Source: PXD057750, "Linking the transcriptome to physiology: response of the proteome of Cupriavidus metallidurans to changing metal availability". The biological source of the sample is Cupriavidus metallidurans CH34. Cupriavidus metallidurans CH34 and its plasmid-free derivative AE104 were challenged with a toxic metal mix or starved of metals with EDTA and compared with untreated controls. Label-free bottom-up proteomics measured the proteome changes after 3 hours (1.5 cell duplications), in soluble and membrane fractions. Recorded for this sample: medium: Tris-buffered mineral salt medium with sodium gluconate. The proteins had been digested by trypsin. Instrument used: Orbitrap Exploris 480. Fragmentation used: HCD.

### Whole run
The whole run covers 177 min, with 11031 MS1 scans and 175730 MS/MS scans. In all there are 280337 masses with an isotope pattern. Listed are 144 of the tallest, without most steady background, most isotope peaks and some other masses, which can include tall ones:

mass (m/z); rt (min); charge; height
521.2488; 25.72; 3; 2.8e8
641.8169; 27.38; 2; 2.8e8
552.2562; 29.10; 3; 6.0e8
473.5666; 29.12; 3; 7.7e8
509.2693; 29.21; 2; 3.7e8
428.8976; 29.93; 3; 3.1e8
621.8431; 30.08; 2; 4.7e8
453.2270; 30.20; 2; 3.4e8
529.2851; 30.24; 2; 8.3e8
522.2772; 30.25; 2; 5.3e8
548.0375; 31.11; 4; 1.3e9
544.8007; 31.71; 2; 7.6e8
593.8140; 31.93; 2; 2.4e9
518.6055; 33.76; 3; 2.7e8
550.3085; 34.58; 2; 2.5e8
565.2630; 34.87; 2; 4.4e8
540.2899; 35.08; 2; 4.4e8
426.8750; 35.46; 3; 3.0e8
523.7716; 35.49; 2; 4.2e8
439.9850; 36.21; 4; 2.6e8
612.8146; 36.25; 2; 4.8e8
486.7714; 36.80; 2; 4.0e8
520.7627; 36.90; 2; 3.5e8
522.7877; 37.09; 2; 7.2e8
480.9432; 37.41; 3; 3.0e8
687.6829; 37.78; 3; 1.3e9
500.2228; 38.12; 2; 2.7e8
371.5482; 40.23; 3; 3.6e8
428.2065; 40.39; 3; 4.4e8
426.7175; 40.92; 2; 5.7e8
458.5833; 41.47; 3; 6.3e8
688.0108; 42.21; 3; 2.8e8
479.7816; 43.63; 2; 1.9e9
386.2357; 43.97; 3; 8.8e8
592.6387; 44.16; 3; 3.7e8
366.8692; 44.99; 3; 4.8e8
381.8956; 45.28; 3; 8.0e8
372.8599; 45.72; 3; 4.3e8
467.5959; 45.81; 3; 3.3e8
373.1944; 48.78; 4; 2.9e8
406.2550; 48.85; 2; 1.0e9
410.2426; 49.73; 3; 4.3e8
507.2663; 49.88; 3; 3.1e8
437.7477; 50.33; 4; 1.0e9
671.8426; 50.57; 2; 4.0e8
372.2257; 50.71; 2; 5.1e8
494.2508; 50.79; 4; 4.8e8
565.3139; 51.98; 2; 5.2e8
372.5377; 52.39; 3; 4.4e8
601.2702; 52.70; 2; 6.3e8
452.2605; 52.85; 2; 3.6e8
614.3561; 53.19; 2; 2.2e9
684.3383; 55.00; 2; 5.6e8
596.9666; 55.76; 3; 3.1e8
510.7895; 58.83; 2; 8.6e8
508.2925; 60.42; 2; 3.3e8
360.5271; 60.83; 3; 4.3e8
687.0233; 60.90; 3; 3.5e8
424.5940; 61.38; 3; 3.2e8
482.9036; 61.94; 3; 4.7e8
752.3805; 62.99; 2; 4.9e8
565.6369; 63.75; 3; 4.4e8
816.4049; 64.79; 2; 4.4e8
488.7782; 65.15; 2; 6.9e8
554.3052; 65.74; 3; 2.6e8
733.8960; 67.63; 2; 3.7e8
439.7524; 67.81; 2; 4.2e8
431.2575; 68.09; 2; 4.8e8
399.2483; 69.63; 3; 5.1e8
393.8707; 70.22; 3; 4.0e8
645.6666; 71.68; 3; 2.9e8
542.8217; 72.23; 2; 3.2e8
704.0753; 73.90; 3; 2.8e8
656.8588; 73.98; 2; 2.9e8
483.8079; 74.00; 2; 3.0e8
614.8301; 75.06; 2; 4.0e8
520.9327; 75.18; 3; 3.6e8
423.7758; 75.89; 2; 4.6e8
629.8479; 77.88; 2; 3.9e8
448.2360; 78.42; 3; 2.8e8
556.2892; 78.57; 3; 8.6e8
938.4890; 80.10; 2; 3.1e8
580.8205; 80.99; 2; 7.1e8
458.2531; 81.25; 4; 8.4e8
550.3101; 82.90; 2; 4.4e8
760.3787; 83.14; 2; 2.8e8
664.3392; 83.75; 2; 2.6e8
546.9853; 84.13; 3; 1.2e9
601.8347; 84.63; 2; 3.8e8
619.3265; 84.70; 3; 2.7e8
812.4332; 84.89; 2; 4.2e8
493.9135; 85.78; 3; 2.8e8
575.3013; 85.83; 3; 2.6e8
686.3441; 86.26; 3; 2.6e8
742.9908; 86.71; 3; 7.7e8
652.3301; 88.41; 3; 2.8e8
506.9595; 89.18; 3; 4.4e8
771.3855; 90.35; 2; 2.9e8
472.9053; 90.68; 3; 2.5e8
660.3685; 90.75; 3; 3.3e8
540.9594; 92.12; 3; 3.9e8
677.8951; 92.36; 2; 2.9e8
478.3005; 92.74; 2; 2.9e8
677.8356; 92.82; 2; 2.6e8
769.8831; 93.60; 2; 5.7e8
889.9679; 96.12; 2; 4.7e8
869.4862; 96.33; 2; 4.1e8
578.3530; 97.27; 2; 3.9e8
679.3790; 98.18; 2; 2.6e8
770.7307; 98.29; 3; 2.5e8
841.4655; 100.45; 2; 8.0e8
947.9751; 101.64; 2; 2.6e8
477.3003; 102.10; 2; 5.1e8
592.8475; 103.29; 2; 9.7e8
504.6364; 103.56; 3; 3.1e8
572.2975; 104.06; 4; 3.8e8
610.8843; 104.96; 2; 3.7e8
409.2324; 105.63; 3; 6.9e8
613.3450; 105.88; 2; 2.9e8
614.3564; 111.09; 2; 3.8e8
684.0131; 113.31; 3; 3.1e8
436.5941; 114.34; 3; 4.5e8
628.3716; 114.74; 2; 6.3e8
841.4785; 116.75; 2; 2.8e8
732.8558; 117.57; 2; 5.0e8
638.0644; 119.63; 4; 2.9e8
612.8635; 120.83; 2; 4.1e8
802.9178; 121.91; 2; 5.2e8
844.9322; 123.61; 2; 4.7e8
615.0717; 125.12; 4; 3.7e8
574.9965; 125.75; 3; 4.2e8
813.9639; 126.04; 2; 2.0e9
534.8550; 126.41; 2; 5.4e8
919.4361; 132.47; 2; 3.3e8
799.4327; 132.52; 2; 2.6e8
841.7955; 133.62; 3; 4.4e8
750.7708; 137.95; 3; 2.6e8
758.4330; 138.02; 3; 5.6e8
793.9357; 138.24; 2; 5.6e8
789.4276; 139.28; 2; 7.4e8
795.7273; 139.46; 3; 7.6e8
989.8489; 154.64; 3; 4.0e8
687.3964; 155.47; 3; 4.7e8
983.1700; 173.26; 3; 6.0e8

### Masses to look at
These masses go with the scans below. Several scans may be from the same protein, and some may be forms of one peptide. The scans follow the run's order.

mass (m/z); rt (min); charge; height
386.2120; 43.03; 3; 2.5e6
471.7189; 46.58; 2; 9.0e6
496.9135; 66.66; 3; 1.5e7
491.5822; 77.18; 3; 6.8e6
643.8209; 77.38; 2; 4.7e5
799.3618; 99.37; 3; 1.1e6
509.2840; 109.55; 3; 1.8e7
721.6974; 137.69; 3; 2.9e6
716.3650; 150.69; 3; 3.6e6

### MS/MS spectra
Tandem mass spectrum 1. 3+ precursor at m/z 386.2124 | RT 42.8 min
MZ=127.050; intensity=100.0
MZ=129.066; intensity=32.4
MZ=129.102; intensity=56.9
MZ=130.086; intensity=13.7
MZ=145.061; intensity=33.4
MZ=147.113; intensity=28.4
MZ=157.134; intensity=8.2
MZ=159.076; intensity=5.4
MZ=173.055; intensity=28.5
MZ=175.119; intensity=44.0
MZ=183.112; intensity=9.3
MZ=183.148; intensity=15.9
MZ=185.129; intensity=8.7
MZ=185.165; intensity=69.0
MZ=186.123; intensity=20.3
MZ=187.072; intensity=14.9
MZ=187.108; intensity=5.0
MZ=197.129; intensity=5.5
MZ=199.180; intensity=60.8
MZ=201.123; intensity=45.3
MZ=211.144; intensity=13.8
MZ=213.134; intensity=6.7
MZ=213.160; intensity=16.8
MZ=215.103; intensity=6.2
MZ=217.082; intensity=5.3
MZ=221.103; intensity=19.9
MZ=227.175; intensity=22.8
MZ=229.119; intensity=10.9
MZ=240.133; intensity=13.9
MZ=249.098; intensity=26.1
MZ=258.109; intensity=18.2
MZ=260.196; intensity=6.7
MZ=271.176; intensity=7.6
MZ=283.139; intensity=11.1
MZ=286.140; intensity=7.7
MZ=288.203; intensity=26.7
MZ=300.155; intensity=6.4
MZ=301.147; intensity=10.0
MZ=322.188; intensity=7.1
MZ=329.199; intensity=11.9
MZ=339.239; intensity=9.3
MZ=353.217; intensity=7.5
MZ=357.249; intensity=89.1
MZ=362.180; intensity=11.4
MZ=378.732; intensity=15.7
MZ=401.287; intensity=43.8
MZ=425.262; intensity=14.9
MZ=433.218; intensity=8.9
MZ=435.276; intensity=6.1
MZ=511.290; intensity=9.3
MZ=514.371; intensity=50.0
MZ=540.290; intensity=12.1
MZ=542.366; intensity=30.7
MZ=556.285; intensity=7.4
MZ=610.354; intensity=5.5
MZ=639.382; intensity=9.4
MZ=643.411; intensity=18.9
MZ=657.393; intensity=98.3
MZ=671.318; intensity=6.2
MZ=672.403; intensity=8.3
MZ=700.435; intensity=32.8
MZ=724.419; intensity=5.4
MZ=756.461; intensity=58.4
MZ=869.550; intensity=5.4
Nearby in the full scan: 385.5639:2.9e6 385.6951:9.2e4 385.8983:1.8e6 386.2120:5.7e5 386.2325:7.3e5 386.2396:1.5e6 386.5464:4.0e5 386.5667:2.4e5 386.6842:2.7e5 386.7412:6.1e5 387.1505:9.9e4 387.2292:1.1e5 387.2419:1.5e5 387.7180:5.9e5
Rank 1: no reliable match

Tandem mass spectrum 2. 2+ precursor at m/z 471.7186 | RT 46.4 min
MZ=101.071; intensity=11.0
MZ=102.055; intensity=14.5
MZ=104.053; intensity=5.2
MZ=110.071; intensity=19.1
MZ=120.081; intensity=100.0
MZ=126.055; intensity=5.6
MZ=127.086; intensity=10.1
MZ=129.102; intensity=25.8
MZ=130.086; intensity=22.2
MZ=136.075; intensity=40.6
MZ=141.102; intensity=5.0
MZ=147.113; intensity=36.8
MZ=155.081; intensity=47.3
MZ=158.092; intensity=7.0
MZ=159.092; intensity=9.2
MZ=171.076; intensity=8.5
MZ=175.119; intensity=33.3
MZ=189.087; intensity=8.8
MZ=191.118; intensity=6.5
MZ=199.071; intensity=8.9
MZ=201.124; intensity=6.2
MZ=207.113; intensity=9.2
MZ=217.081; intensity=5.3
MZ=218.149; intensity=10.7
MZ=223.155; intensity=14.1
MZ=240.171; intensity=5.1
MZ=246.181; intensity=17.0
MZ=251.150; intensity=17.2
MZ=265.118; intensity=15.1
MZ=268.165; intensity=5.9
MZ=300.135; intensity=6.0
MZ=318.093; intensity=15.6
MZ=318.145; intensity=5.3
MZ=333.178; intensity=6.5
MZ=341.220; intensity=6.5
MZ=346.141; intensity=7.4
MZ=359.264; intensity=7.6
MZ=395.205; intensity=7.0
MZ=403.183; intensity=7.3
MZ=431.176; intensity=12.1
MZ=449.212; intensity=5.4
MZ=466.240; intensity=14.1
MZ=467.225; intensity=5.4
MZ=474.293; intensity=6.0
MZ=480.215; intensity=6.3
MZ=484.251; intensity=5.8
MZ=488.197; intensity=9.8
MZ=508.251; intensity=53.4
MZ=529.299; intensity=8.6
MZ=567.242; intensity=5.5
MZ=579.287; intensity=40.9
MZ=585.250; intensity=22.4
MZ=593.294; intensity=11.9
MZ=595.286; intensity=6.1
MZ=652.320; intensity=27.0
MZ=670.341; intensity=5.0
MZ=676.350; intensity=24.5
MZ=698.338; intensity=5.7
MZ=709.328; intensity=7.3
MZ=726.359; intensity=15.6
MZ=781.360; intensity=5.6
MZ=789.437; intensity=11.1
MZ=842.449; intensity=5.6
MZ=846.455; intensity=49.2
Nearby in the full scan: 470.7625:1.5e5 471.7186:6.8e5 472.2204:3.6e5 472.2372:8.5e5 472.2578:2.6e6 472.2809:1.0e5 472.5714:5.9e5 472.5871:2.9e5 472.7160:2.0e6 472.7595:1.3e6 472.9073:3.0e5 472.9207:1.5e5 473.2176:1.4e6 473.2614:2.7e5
Rank 1: ESFAGFER, probability 0.99
Protein: Protein translocase subunit SecA (secA, Q1LIN6)
Peaks accounted for:
a1 102.06
Imm-F 120.08
y1-NH3 158.09
y1 175.12
a2 189.09
b2-H2O 199.07
b2 217.08
b3-H2O 346.14
y4 508.25
y5 579.29
y6-NH3 709.33
y6 726.36
Looks chimeric with: YEWAGYR/2 at m/z 472.72, with y3 395.21, y4 466.24, y5 652.32, y6 781.36

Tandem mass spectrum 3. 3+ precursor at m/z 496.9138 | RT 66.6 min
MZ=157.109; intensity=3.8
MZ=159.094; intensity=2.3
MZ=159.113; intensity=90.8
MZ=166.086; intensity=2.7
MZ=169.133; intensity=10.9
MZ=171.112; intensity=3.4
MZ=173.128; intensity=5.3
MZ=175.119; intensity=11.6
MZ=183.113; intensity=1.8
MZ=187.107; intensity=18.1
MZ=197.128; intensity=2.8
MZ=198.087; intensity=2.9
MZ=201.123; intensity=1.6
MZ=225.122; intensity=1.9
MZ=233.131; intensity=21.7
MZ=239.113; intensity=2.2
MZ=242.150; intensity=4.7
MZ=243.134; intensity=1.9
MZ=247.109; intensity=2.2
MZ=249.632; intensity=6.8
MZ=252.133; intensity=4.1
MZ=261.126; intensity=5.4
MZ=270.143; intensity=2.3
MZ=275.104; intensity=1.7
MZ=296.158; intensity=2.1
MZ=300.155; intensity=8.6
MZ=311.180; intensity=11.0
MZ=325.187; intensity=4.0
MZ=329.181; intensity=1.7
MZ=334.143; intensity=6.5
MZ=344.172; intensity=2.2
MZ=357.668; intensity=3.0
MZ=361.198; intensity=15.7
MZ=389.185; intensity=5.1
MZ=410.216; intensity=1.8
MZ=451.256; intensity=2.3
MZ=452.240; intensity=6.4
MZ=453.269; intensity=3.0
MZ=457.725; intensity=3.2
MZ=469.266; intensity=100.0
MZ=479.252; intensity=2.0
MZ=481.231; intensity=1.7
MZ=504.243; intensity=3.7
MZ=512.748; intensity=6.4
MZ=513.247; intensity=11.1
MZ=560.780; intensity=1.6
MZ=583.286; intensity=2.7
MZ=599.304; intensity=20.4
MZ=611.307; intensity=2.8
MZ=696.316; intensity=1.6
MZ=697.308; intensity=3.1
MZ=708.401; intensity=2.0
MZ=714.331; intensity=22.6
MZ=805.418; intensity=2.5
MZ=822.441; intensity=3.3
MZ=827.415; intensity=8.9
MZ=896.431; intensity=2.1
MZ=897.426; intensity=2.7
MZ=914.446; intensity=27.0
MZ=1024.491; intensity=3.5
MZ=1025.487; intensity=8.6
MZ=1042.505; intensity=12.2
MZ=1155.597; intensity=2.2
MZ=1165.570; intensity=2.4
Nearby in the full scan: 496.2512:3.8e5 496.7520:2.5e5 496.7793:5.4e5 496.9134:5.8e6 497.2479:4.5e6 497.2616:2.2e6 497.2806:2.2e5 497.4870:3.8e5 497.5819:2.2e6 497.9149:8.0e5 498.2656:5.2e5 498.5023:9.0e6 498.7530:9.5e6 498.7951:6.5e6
Rank 1: SVM[+15.9949]LQSIDTHWR, probability 0.99
Protein: Protein translocase subunit SecA (secA, Q1LIN6)
Peaks accounted for:
y1-H2O 157.11
Imm-W 159.09
a2 159.11
int(SI-CO) 173.13
y1 175.12
int(SI-H2O) 183.11
b2 187.11
int(SI) 201.12
int(M[+15.9949]L-CO) 233.13
int(TH) 239.11
int(LQ) 242.15
int(VM[+15.9949]) 247.11
y3 2+ 249.63
int(M[+15.9949]L) 261.13
b3-CH4SO 270.14
y4 2+ 300.16
int(LQS) 329.18
b3 334.14
y2-NH3 344.17
y5 2+ 357.67
y2 361.20
int(M[+15.9949]LQ) 389.19
y7 2+ 457.73
y3-NH3 481.23
y8-H2O 2+ 512.75
y8-NH3 2+ 513.25
y4 599.30
y5-H2O 696.32
y5-NH3 697.31
y5 714.33
y6 827.42
y7-H2O 896.43
y7-NH3 897.43
y7 914.45
y8-H2O 1024.49
y8-NH3 1025.49
y8 1042.51
y9 1155.60

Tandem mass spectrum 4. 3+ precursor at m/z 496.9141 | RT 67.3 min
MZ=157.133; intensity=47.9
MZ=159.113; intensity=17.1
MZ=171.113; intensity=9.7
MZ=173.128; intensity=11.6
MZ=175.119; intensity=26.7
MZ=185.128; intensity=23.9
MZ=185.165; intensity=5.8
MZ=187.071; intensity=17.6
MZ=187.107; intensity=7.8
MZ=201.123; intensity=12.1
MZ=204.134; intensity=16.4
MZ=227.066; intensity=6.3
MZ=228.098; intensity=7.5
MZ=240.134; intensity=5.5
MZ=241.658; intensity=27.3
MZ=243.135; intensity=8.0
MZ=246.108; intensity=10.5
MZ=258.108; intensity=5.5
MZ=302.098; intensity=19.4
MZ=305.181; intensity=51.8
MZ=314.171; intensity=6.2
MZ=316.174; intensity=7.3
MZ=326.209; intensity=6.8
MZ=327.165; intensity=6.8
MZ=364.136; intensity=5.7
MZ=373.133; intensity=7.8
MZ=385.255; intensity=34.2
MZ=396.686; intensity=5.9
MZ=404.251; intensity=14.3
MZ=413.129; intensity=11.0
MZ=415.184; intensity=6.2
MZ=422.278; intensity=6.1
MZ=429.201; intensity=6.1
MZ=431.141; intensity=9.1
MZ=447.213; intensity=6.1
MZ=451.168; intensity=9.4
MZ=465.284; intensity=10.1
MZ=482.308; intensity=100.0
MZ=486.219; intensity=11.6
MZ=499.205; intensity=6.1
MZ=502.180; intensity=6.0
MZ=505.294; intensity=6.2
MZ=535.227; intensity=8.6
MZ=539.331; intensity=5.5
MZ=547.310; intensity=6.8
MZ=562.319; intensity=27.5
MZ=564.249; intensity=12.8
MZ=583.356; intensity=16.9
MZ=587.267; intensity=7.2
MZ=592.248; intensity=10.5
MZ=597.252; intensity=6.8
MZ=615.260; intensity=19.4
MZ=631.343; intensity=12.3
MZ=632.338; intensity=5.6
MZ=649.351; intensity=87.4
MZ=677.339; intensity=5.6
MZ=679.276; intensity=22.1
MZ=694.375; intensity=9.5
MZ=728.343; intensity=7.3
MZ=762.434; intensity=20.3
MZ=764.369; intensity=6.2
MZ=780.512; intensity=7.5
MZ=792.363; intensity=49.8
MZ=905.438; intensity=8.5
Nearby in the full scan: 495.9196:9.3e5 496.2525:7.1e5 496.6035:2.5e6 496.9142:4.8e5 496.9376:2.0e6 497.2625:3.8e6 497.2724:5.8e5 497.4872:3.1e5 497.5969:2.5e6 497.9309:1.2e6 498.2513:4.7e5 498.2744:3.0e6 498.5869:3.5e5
Rank 1: SVM[+15.9949]LQSIDTHWR, probability 0.40
Protein: Protein translocase subunit SecA (secA, Q1LIN6), if the peptide is right
Peaks accounted for:
a2 159.11
y1 175.12
b2 187.11
Looks chimeric with: ALEDGEIISGTVTGK/3 at m/z 497.26, with b2 185.13, y2 204.13, y3 305.18, b3 314.17, y4 404.25, b4 429.20, b5 486.22, y5 505.29, y6 562.32, b6 615.26, y7 649.35, b7 728.34, y8 762.43

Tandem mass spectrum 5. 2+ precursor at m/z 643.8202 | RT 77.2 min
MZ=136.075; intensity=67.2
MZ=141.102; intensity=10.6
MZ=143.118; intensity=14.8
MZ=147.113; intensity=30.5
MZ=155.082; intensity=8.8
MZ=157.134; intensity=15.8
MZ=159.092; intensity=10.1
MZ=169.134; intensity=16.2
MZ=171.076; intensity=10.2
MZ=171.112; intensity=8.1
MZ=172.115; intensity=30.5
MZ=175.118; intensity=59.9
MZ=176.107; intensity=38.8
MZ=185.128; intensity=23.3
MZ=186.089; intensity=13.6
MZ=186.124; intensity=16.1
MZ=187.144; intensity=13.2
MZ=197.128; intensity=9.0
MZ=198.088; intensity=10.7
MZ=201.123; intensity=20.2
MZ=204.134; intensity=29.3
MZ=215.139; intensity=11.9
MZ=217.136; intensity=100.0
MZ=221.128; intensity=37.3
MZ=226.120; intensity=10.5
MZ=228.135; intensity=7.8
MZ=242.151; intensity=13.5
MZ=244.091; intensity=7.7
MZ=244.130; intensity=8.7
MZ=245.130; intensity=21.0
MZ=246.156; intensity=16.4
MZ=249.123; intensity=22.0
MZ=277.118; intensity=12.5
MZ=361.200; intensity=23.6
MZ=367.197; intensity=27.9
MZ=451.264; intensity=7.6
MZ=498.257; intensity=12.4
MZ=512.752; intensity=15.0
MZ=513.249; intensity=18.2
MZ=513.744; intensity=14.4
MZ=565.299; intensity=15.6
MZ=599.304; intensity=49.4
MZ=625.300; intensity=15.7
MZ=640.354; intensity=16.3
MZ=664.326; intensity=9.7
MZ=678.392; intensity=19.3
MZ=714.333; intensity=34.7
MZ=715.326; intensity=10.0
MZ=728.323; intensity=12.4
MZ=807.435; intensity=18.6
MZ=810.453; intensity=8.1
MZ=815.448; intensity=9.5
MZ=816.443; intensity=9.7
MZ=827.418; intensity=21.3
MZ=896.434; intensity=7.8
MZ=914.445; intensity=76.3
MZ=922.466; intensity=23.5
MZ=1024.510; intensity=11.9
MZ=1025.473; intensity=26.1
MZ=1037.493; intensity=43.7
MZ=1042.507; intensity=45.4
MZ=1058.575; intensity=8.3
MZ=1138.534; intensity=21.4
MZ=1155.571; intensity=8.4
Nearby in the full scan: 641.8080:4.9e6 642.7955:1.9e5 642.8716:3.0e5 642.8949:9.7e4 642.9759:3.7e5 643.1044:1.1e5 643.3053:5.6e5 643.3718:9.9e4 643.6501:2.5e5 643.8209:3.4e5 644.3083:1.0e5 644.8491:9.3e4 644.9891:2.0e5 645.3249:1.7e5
Against scan 3, this peptide measures about 202.09 Da lighter. The peaks in common include scan 3's y1, y2, y4, y5, y6, y7 and y8.
Rank 1: MLQSIDTHWR, probability 0.99
Protein: Protein translocase subunit SecA (secA, Q1LIN6)
Peaks accounted for:
Imm-W 159.09
y1 175.12
a2 217.14
b2 245.13
y2 361.20
y3 498.26
y8-H2O 2+ 512.75
y8-NH3 2+ 513.25
y4 599.30
y5 714.33
y6 827.42
y7-H2O 896.43
y7 914.45
y8-NH3 1025.47
y8 1042.51

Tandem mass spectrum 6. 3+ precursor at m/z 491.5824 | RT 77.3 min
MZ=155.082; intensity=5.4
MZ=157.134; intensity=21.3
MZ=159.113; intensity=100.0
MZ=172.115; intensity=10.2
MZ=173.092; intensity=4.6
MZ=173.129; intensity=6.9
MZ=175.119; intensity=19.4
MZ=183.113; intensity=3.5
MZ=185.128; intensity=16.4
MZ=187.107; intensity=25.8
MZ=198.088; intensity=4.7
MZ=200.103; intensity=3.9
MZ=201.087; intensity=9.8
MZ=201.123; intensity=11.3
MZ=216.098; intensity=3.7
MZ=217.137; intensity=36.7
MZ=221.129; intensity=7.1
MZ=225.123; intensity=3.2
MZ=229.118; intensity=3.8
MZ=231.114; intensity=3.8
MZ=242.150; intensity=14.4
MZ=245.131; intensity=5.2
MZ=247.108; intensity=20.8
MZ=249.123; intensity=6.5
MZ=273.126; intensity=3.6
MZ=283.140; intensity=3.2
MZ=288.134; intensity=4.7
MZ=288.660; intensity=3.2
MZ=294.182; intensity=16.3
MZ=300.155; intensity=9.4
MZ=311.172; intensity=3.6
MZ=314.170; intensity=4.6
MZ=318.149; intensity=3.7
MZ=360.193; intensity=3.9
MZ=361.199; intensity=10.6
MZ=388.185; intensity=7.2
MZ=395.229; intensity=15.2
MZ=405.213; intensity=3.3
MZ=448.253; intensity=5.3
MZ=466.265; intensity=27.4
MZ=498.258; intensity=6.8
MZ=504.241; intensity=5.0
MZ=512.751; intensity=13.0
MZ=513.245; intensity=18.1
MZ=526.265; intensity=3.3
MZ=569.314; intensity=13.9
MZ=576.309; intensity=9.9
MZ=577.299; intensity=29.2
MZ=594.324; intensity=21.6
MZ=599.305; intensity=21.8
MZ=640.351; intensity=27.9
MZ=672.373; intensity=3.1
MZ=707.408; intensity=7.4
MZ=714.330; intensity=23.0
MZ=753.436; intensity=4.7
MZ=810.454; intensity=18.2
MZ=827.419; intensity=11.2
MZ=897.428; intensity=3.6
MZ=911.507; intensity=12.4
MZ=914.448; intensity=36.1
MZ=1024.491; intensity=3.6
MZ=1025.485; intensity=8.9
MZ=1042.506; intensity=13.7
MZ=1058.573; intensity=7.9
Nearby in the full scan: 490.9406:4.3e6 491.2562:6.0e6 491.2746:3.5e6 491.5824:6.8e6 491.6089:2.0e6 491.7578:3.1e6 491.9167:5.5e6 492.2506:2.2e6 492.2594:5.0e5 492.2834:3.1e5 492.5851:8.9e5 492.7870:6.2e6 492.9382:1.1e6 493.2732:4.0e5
Against scan 3, the neutral mass is about 15.99 Da lighter. The peaks in common include that scan's y1, y2, y4, y4 2+, y5, y6, y7 and y8. Moved by the same mass: scan 3's b3 to 318.15.
Rank 1: SVMLQSIDTHWR, probability 0.99
Protein: Protein translocase subunit SecA (secA, Q1LIN6)
Peaks accounted for:
a2 159.11
int(SI-CO) 173.13
y1 175.12
int(SI-H2O) 183.11
b2 187.11
int(QS-H2O) 198.09
int(SI) 201.12
int(QS) 216.10
int(ML-CO) 217.14
int(ID) 229.12
int(VM) 231.11
int(LQ) 242.15
int(ML) 245.13
y4 2+ 300.16
b3 318.15
y2 361.20
y3 498.26
y8-H2O 2+ 512.75
y8-NH3 2+ 513.25
y4 599.31
y5 714.33
y6 827.42
y7-NH3 897.43
y7 914.45
y8-H2O 1024.49
y8-NH3 1025.49
y8 1042.51
Looks chimeric with: IAEVFTGIAGSHIR/3 at m/z 490.94, with b2 185.13, b3 314.17, y5 569.31, y6 640.35, y7 753.44, y8 810.45, y9 911.51, y10 1058.57

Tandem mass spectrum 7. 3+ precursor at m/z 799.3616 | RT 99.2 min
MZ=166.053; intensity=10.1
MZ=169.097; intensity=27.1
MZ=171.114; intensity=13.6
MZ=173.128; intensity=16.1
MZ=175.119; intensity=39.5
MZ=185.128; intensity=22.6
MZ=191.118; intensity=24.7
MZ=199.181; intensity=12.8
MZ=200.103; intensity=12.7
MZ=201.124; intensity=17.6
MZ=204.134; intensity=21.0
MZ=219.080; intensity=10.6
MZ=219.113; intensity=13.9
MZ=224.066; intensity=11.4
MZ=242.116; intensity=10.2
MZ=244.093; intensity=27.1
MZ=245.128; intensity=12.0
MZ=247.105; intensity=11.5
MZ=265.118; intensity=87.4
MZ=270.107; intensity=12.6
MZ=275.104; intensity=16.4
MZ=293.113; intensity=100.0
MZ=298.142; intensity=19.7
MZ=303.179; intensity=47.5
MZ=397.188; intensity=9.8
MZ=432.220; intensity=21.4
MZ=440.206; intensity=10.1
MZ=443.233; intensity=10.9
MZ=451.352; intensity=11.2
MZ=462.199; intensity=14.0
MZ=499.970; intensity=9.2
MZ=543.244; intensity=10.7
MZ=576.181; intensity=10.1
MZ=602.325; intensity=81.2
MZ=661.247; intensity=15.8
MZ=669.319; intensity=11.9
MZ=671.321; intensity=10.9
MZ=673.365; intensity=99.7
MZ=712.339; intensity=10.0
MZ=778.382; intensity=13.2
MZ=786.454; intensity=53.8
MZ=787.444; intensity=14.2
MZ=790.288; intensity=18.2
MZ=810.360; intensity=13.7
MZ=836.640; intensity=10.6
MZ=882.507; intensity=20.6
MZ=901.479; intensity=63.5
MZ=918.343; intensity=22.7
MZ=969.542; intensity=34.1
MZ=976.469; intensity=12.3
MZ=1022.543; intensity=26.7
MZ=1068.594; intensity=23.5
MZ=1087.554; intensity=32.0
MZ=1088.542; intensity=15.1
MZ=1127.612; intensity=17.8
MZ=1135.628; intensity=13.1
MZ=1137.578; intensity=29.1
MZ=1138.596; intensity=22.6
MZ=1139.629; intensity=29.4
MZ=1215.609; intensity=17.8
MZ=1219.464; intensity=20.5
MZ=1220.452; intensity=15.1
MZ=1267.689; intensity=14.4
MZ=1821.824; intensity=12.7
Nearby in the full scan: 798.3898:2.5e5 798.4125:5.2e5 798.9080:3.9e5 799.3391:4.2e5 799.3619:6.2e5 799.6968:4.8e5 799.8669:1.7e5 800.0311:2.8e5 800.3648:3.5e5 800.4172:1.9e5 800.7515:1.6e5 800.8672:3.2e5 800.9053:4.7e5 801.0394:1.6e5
Rank 1: EYVPAESM[+15.9949]EEQWDIAGLEQR, probability 0.99
Protein: Protein translocase subunit SecA (secA, Q1LIN6)
Peaks accounted for:
int(PA) 169.10
int(GL) 171.11
y1 175.12
int(IA) 185.13
a2 265.12
b2-H2O 275.10
b2 293.11
int(PAE) 298.14
y2 303.18
y3 432.22
y5 602.33
int(PAESM[+15.9949]E) 661.25
y6 673.37
y7 786.45
y8 901.48
y9 1087.55
y10 1215.61

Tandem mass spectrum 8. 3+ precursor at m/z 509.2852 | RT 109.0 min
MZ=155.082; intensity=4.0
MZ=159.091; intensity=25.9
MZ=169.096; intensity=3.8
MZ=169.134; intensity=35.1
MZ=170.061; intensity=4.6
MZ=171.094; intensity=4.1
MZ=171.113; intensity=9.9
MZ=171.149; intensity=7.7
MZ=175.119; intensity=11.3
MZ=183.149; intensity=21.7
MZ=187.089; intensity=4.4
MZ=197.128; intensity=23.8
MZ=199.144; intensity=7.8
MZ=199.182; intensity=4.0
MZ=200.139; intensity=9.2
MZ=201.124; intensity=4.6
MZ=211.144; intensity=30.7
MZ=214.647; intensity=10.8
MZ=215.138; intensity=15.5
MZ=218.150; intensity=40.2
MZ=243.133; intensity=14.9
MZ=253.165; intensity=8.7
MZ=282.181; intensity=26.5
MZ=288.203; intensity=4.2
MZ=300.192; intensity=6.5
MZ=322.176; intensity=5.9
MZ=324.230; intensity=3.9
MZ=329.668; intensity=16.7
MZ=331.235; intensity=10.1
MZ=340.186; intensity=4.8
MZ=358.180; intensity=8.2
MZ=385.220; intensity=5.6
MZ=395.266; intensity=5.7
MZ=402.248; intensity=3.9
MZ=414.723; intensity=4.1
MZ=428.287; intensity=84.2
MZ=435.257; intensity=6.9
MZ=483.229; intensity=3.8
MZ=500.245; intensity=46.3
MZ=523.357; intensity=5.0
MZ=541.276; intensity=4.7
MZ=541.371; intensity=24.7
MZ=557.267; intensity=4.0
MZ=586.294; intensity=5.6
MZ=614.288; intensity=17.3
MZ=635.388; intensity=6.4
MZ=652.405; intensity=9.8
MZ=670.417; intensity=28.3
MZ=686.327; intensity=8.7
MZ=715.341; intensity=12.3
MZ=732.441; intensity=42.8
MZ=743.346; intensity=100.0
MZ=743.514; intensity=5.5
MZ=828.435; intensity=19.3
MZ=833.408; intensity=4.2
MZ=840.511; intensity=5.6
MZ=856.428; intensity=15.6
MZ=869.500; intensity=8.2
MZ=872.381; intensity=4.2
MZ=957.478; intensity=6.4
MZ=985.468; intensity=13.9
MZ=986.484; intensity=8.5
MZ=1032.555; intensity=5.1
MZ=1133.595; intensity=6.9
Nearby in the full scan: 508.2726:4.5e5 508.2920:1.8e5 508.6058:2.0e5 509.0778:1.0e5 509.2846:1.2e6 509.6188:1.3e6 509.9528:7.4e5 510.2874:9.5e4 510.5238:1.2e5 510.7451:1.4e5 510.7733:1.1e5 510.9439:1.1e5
Rank 1: LRDDWGLELPLAK, probability 0.99
Protein: Protein translocase subunit SecA (secA, Q1LIN6)
Peaks accounted for:
Imm-W 159.09
int(GL) 171.11
int(LP-CO) 183.15
y2-H2O 200.14
y2-NH3 201.12
int(LP) 211.14
y4 2+ 214.65
int(LE-CO) 215.14
y2 218.15
int(LE) 243.13
b2-NH3 253.17
int(PLA) 282.18
int(ELP-H2O) 322.18
int(LPL) 324.23
y3 331.24
int(ELP) 340.19
b3 385.22
int(LPLA) 395.27
y4 428.29
b4 500.25
b9-NH3 2+ 541.28
y5 541.37
y6-H2O 652.41
y6 670.42
b5 686.33
b6 743.35
a7 828.44
y8 840.51
b7 856.43
a8 957.48
b8 985.47

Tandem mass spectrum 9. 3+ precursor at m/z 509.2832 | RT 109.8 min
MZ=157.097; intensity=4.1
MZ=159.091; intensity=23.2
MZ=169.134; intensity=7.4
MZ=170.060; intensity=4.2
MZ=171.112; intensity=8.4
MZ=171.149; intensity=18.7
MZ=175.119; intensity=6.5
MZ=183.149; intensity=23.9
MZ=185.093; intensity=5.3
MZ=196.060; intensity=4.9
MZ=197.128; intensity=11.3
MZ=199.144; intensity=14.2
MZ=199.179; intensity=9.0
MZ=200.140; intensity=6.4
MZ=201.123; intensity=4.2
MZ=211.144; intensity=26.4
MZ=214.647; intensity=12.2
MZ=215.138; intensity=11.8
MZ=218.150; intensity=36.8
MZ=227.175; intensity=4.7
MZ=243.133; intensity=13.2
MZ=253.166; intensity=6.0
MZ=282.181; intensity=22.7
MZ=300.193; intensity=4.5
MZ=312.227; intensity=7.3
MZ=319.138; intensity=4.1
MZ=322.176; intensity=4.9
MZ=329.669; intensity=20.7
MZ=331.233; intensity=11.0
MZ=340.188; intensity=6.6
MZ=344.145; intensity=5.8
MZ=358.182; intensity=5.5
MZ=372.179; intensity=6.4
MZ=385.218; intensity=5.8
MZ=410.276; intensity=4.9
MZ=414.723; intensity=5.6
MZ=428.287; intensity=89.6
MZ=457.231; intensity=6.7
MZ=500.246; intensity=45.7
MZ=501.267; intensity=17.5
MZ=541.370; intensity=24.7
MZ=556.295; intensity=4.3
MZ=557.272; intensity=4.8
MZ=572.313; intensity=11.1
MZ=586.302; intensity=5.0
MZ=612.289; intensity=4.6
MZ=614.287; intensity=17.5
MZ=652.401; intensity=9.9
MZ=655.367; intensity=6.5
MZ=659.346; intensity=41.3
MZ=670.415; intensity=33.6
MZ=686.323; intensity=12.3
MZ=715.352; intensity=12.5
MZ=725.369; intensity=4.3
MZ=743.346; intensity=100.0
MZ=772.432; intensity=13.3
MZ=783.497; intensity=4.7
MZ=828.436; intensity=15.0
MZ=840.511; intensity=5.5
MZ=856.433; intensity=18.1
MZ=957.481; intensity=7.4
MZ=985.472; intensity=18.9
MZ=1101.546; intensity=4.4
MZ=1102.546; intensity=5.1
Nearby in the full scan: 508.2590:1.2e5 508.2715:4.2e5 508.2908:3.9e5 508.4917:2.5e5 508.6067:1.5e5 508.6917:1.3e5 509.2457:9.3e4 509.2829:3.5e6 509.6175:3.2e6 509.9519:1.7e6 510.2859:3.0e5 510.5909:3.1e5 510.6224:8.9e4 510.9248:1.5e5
The same precursor as scan 8. Recurring here: that scan's b8, y2, y3, y4, y4 2+, y5, y6 and y8.
Rank 1: LRDDWGLELPLAK, probability 0.99
Protein: Protein translocase subunit SecA (secA, Q1LIN6)
Peaks accounted for:
Imm-W 159.09
int(GL) 171.11
int(LP-CO) 183.15
y2-H2O 200.14
y2-NH3 201.12
int(LP) 211.14
y4 2+ 214.65
int(LE-CO) 215.14
y2 218.15
int(LE) 243.13
b2-NH3 253.17
int(PLA) 282.18
int(ELP-H2O) 322.18
y3 331.23
int(ELP) 340.19
b6 2+ 372.18
b3 385.22
y4-H2O 410.28
y4 428.29
b4 500.25
y5 541.37
y6-H2O 652.40
y6 670.42
b5 686.32
a6 715.35
b6 743.35
y7 783.50
a7 828.44
y8 840.51
b7 856.43
a8 957.48
b8 985.47

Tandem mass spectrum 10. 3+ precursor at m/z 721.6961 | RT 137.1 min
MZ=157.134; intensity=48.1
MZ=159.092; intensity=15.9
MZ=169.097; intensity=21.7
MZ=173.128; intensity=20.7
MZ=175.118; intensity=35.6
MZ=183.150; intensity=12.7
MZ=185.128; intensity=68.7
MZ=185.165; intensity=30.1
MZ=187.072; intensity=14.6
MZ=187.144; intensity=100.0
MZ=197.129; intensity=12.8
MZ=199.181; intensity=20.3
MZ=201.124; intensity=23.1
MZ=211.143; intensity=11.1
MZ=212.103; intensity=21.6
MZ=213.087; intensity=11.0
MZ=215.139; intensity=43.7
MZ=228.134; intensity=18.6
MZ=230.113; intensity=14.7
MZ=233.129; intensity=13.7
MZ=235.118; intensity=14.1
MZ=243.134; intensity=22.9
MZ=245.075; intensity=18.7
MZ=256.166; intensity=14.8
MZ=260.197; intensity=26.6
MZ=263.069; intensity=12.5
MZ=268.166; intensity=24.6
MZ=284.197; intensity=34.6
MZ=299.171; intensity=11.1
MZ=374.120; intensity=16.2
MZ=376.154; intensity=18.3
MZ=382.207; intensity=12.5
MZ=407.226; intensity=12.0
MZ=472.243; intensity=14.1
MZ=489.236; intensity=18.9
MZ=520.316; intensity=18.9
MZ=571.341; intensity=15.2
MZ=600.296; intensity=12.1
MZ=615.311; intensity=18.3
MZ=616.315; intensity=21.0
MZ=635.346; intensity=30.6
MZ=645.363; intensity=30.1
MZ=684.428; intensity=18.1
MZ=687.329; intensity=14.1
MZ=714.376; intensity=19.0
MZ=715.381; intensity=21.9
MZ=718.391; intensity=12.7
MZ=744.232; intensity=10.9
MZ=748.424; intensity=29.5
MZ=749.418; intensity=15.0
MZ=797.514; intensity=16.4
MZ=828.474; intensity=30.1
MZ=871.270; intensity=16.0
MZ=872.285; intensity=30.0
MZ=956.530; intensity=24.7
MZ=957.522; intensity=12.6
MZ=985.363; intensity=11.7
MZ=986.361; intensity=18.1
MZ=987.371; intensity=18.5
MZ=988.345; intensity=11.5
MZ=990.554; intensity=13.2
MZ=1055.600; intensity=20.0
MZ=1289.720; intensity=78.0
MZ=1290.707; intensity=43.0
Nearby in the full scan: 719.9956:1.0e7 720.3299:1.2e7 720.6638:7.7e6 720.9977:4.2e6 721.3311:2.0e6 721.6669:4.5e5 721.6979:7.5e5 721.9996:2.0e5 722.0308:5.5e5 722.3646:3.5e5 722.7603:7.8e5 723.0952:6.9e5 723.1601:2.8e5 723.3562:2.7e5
Rank 1: TIEGAQSIEDEELLDM[+15.9949]ILK, probability 0.99
Protein: Protein translocase subunit SecA (secA, Q1LIN6)
Peaks accounted for:
y3 2+ 187.14
b2-H2O 197.13
b2 215.14
y2 260.20
int(EDE) 374.12
int(LDM[+15.9949]) 376.15
b5 472.24
int(LLDM[+15.9949]) 489.24
y4 520.32
y5-CH4SO 571.34
b6 600.30
y5 635.35
y6-CH4SO 684.43
b7 687.33
y6 748.42
y7-CH4SO 797.51
y8 990.55
y9-CH4SO 1055.60

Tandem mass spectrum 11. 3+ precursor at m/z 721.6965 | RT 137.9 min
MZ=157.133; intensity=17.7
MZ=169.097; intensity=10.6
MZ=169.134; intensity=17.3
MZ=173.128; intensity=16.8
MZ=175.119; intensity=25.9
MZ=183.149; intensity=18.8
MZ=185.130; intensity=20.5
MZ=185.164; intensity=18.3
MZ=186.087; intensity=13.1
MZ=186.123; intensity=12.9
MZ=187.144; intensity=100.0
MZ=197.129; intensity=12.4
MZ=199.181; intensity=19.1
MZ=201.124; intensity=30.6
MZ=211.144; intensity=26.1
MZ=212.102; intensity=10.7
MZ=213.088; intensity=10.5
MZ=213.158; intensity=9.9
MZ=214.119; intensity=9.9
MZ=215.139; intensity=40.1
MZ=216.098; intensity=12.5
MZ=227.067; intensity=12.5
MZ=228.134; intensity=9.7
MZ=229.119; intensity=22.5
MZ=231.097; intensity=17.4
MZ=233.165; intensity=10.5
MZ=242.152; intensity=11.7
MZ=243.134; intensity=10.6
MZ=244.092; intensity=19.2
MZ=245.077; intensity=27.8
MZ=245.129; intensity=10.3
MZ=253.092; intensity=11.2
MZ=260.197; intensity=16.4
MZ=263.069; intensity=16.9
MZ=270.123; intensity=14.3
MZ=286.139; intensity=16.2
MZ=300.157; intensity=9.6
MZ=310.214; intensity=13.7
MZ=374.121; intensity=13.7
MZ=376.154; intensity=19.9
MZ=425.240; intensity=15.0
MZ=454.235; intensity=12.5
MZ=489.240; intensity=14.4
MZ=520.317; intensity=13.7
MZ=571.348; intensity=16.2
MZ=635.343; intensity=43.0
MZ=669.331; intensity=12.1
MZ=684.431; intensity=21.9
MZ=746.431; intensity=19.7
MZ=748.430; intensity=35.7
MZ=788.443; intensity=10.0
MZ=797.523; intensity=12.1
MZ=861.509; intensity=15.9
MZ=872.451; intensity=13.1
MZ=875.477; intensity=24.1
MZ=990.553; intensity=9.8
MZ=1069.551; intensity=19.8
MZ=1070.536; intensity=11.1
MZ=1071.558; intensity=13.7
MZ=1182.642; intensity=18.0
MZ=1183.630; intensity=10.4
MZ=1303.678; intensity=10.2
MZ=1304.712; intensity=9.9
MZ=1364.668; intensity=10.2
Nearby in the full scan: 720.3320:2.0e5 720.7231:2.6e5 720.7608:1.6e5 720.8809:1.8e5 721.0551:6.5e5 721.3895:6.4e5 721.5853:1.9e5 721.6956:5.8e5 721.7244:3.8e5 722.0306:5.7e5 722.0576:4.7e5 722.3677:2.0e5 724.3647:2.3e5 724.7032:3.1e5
Same precursor as scan 10. Recurring here: that scan's b2, y2, y3 2+, y4, y5, y6 and y8.
Rank 1: TIEGAQSIEDEELLDM[+15.9949]ILK, probability 0.90
Protein: Protein translocase subunit SecA (secA, Q1LIN6)
Peaks accounted for:
y3 2+ 187.14
b2-H2O 197.13
b2 215.14
y2 260.20
int(IEG) 300.16
int(EDE) 374.12
int(LDM[+15.9949]) 376.15
int(LLDM[+15.9949]) 489.24
y4 520.32
y5-CH4SO 571.35
y5 635.34
y6-CH4SO 684.43
y6 748.43
y7 861.51
y8 990.55

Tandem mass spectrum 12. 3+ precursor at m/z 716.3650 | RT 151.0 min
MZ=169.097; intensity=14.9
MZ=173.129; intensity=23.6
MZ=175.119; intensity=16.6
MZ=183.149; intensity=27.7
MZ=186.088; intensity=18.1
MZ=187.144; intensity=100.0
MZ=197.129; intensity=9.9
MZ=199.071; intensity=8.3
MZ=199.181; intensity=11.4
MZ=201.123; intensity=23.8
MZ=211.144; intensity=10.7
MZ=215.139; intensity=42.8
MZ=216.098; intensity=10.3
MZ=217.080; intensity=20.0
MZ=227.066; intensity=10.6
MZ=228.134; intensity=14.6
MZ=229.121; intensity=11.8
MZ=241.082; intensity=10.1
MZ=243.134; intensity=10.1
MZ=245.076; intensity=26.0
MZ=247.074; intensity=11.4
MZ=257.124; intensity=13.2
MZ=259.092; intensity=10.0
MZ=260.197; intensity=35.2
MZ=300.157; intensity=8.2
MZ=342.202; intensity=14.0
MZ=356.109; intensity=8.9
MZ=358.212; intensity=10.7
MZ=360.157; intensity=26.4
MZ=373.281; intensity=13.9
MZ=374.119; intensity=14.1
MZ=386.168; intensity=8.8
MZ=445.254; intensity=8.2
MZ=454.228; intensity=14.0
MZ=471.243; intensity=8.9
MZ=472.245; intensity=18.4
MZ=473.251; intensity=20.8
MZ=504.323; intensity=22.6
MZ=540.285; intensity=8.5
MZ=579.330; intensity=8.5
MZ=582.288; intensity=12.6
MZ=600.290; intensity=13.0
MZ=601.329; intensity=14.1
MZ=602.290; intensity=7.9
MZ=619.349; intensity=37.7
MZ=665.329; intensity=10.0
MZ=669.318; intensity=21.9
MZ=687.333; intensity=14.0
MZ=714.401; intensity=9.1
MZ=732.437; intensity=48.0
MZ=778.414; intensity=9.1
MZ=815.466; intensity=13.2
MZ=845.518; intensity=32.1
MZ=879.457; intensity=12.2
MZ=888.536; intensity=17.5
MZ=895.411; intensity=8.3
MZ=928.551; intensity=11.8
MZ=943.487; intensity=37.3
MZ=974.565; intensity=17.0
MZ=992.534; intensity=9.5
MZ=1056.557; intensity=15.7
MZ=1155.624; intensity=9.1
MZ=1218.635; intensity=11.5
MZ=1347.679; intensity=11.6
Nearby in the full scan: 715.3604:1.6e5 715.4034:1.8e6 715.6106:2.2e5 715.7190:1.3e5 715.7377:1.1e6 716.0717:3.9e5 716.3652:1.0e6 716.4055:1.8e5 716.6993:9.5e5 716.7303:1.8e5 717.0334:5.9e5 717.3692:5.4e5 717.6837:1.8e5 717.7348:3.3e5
Relative to scan 10, this peptide measures about 15.99 Da lighter. Recurring here: that scan's b2, b5, b6, b7, y2 and y3 2+. Shifted by that mass: scan 10's y4 to 504.32, y5 to 619.35, y6 to 732.44, y8 to 974.57.
Rank 1: TIEGAQSIEDEELLDMILK, probability 0.99
Protein: Protein translocase subunit SecA (secA, Q1LIN6)
Peaks accounted for:
int(SI-CO) 173.13
y3 2+ 187.14
b2-H2O 197.13
int(SI) 201.12
b2 215.14
int(QS) 216.10
int(ED-CO) 217.08
int(ED-H2O) 227.07
int(LD) 229.12
int(EE-H2O) 241.08
int(IE) 243.13
int(ED) 245.08
int(DM) 247.07
int(GAQ) 257.12
int(EE) 259.09
y2 260.20
int(IEG) 300.16
int(LLD) 342.20
int(EDE-H2O) 356.11
y6-NH3 2+ 358.21
int(LDM) 360.16
y3 373.28
int(EDE) 374.12
int(EGAQ) 386.17
b5-H2O 454.23
int(ELLD) 471.24
b5 472.25
y4 504.32
b6-H2O 582.29
b6 600.29
y5-H2O 601.33
y5 619.35
y11-H2O 2+ 665.33
b7-H2O 669.32
b7 687.33
y6 732.44
y7 845.52
y8 974.57
y10 1218.64
y11 1347.68

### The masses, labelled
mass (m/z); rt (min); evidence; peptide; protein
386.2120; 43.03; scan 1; unknown; -
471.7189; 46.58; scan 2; ESFAGFER; secA
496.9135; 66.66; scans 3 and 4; SVM[+15.9949]LQSIDTHWR; secA
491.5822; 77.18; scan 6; SVMLQSIDTHWR; secA
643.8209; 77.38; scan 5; MLQSIDTHWR; secA
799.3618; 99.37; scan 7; EYVPAESM[+15.9949]EEQWDIAGLEQR; secA
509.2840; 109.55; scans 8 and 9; LRDDWGLELPLAK; secA
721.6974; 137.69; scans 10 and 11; TIEGAQSIEDEELLDM[+15.9949]ILK; secA
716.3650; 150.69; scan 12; TIEGAQSIEDEELLDMILK; secA

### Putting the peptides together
- Scans 2, 3, 5, 6, 7, 8, 9, 10, 11 and 12: 6 peptides of Protein translocase subunit SecA (secA, Q1LIN6). These scans cover residues 700-751 and 767-786 of its 930 residues. Scan 4 may belong here too.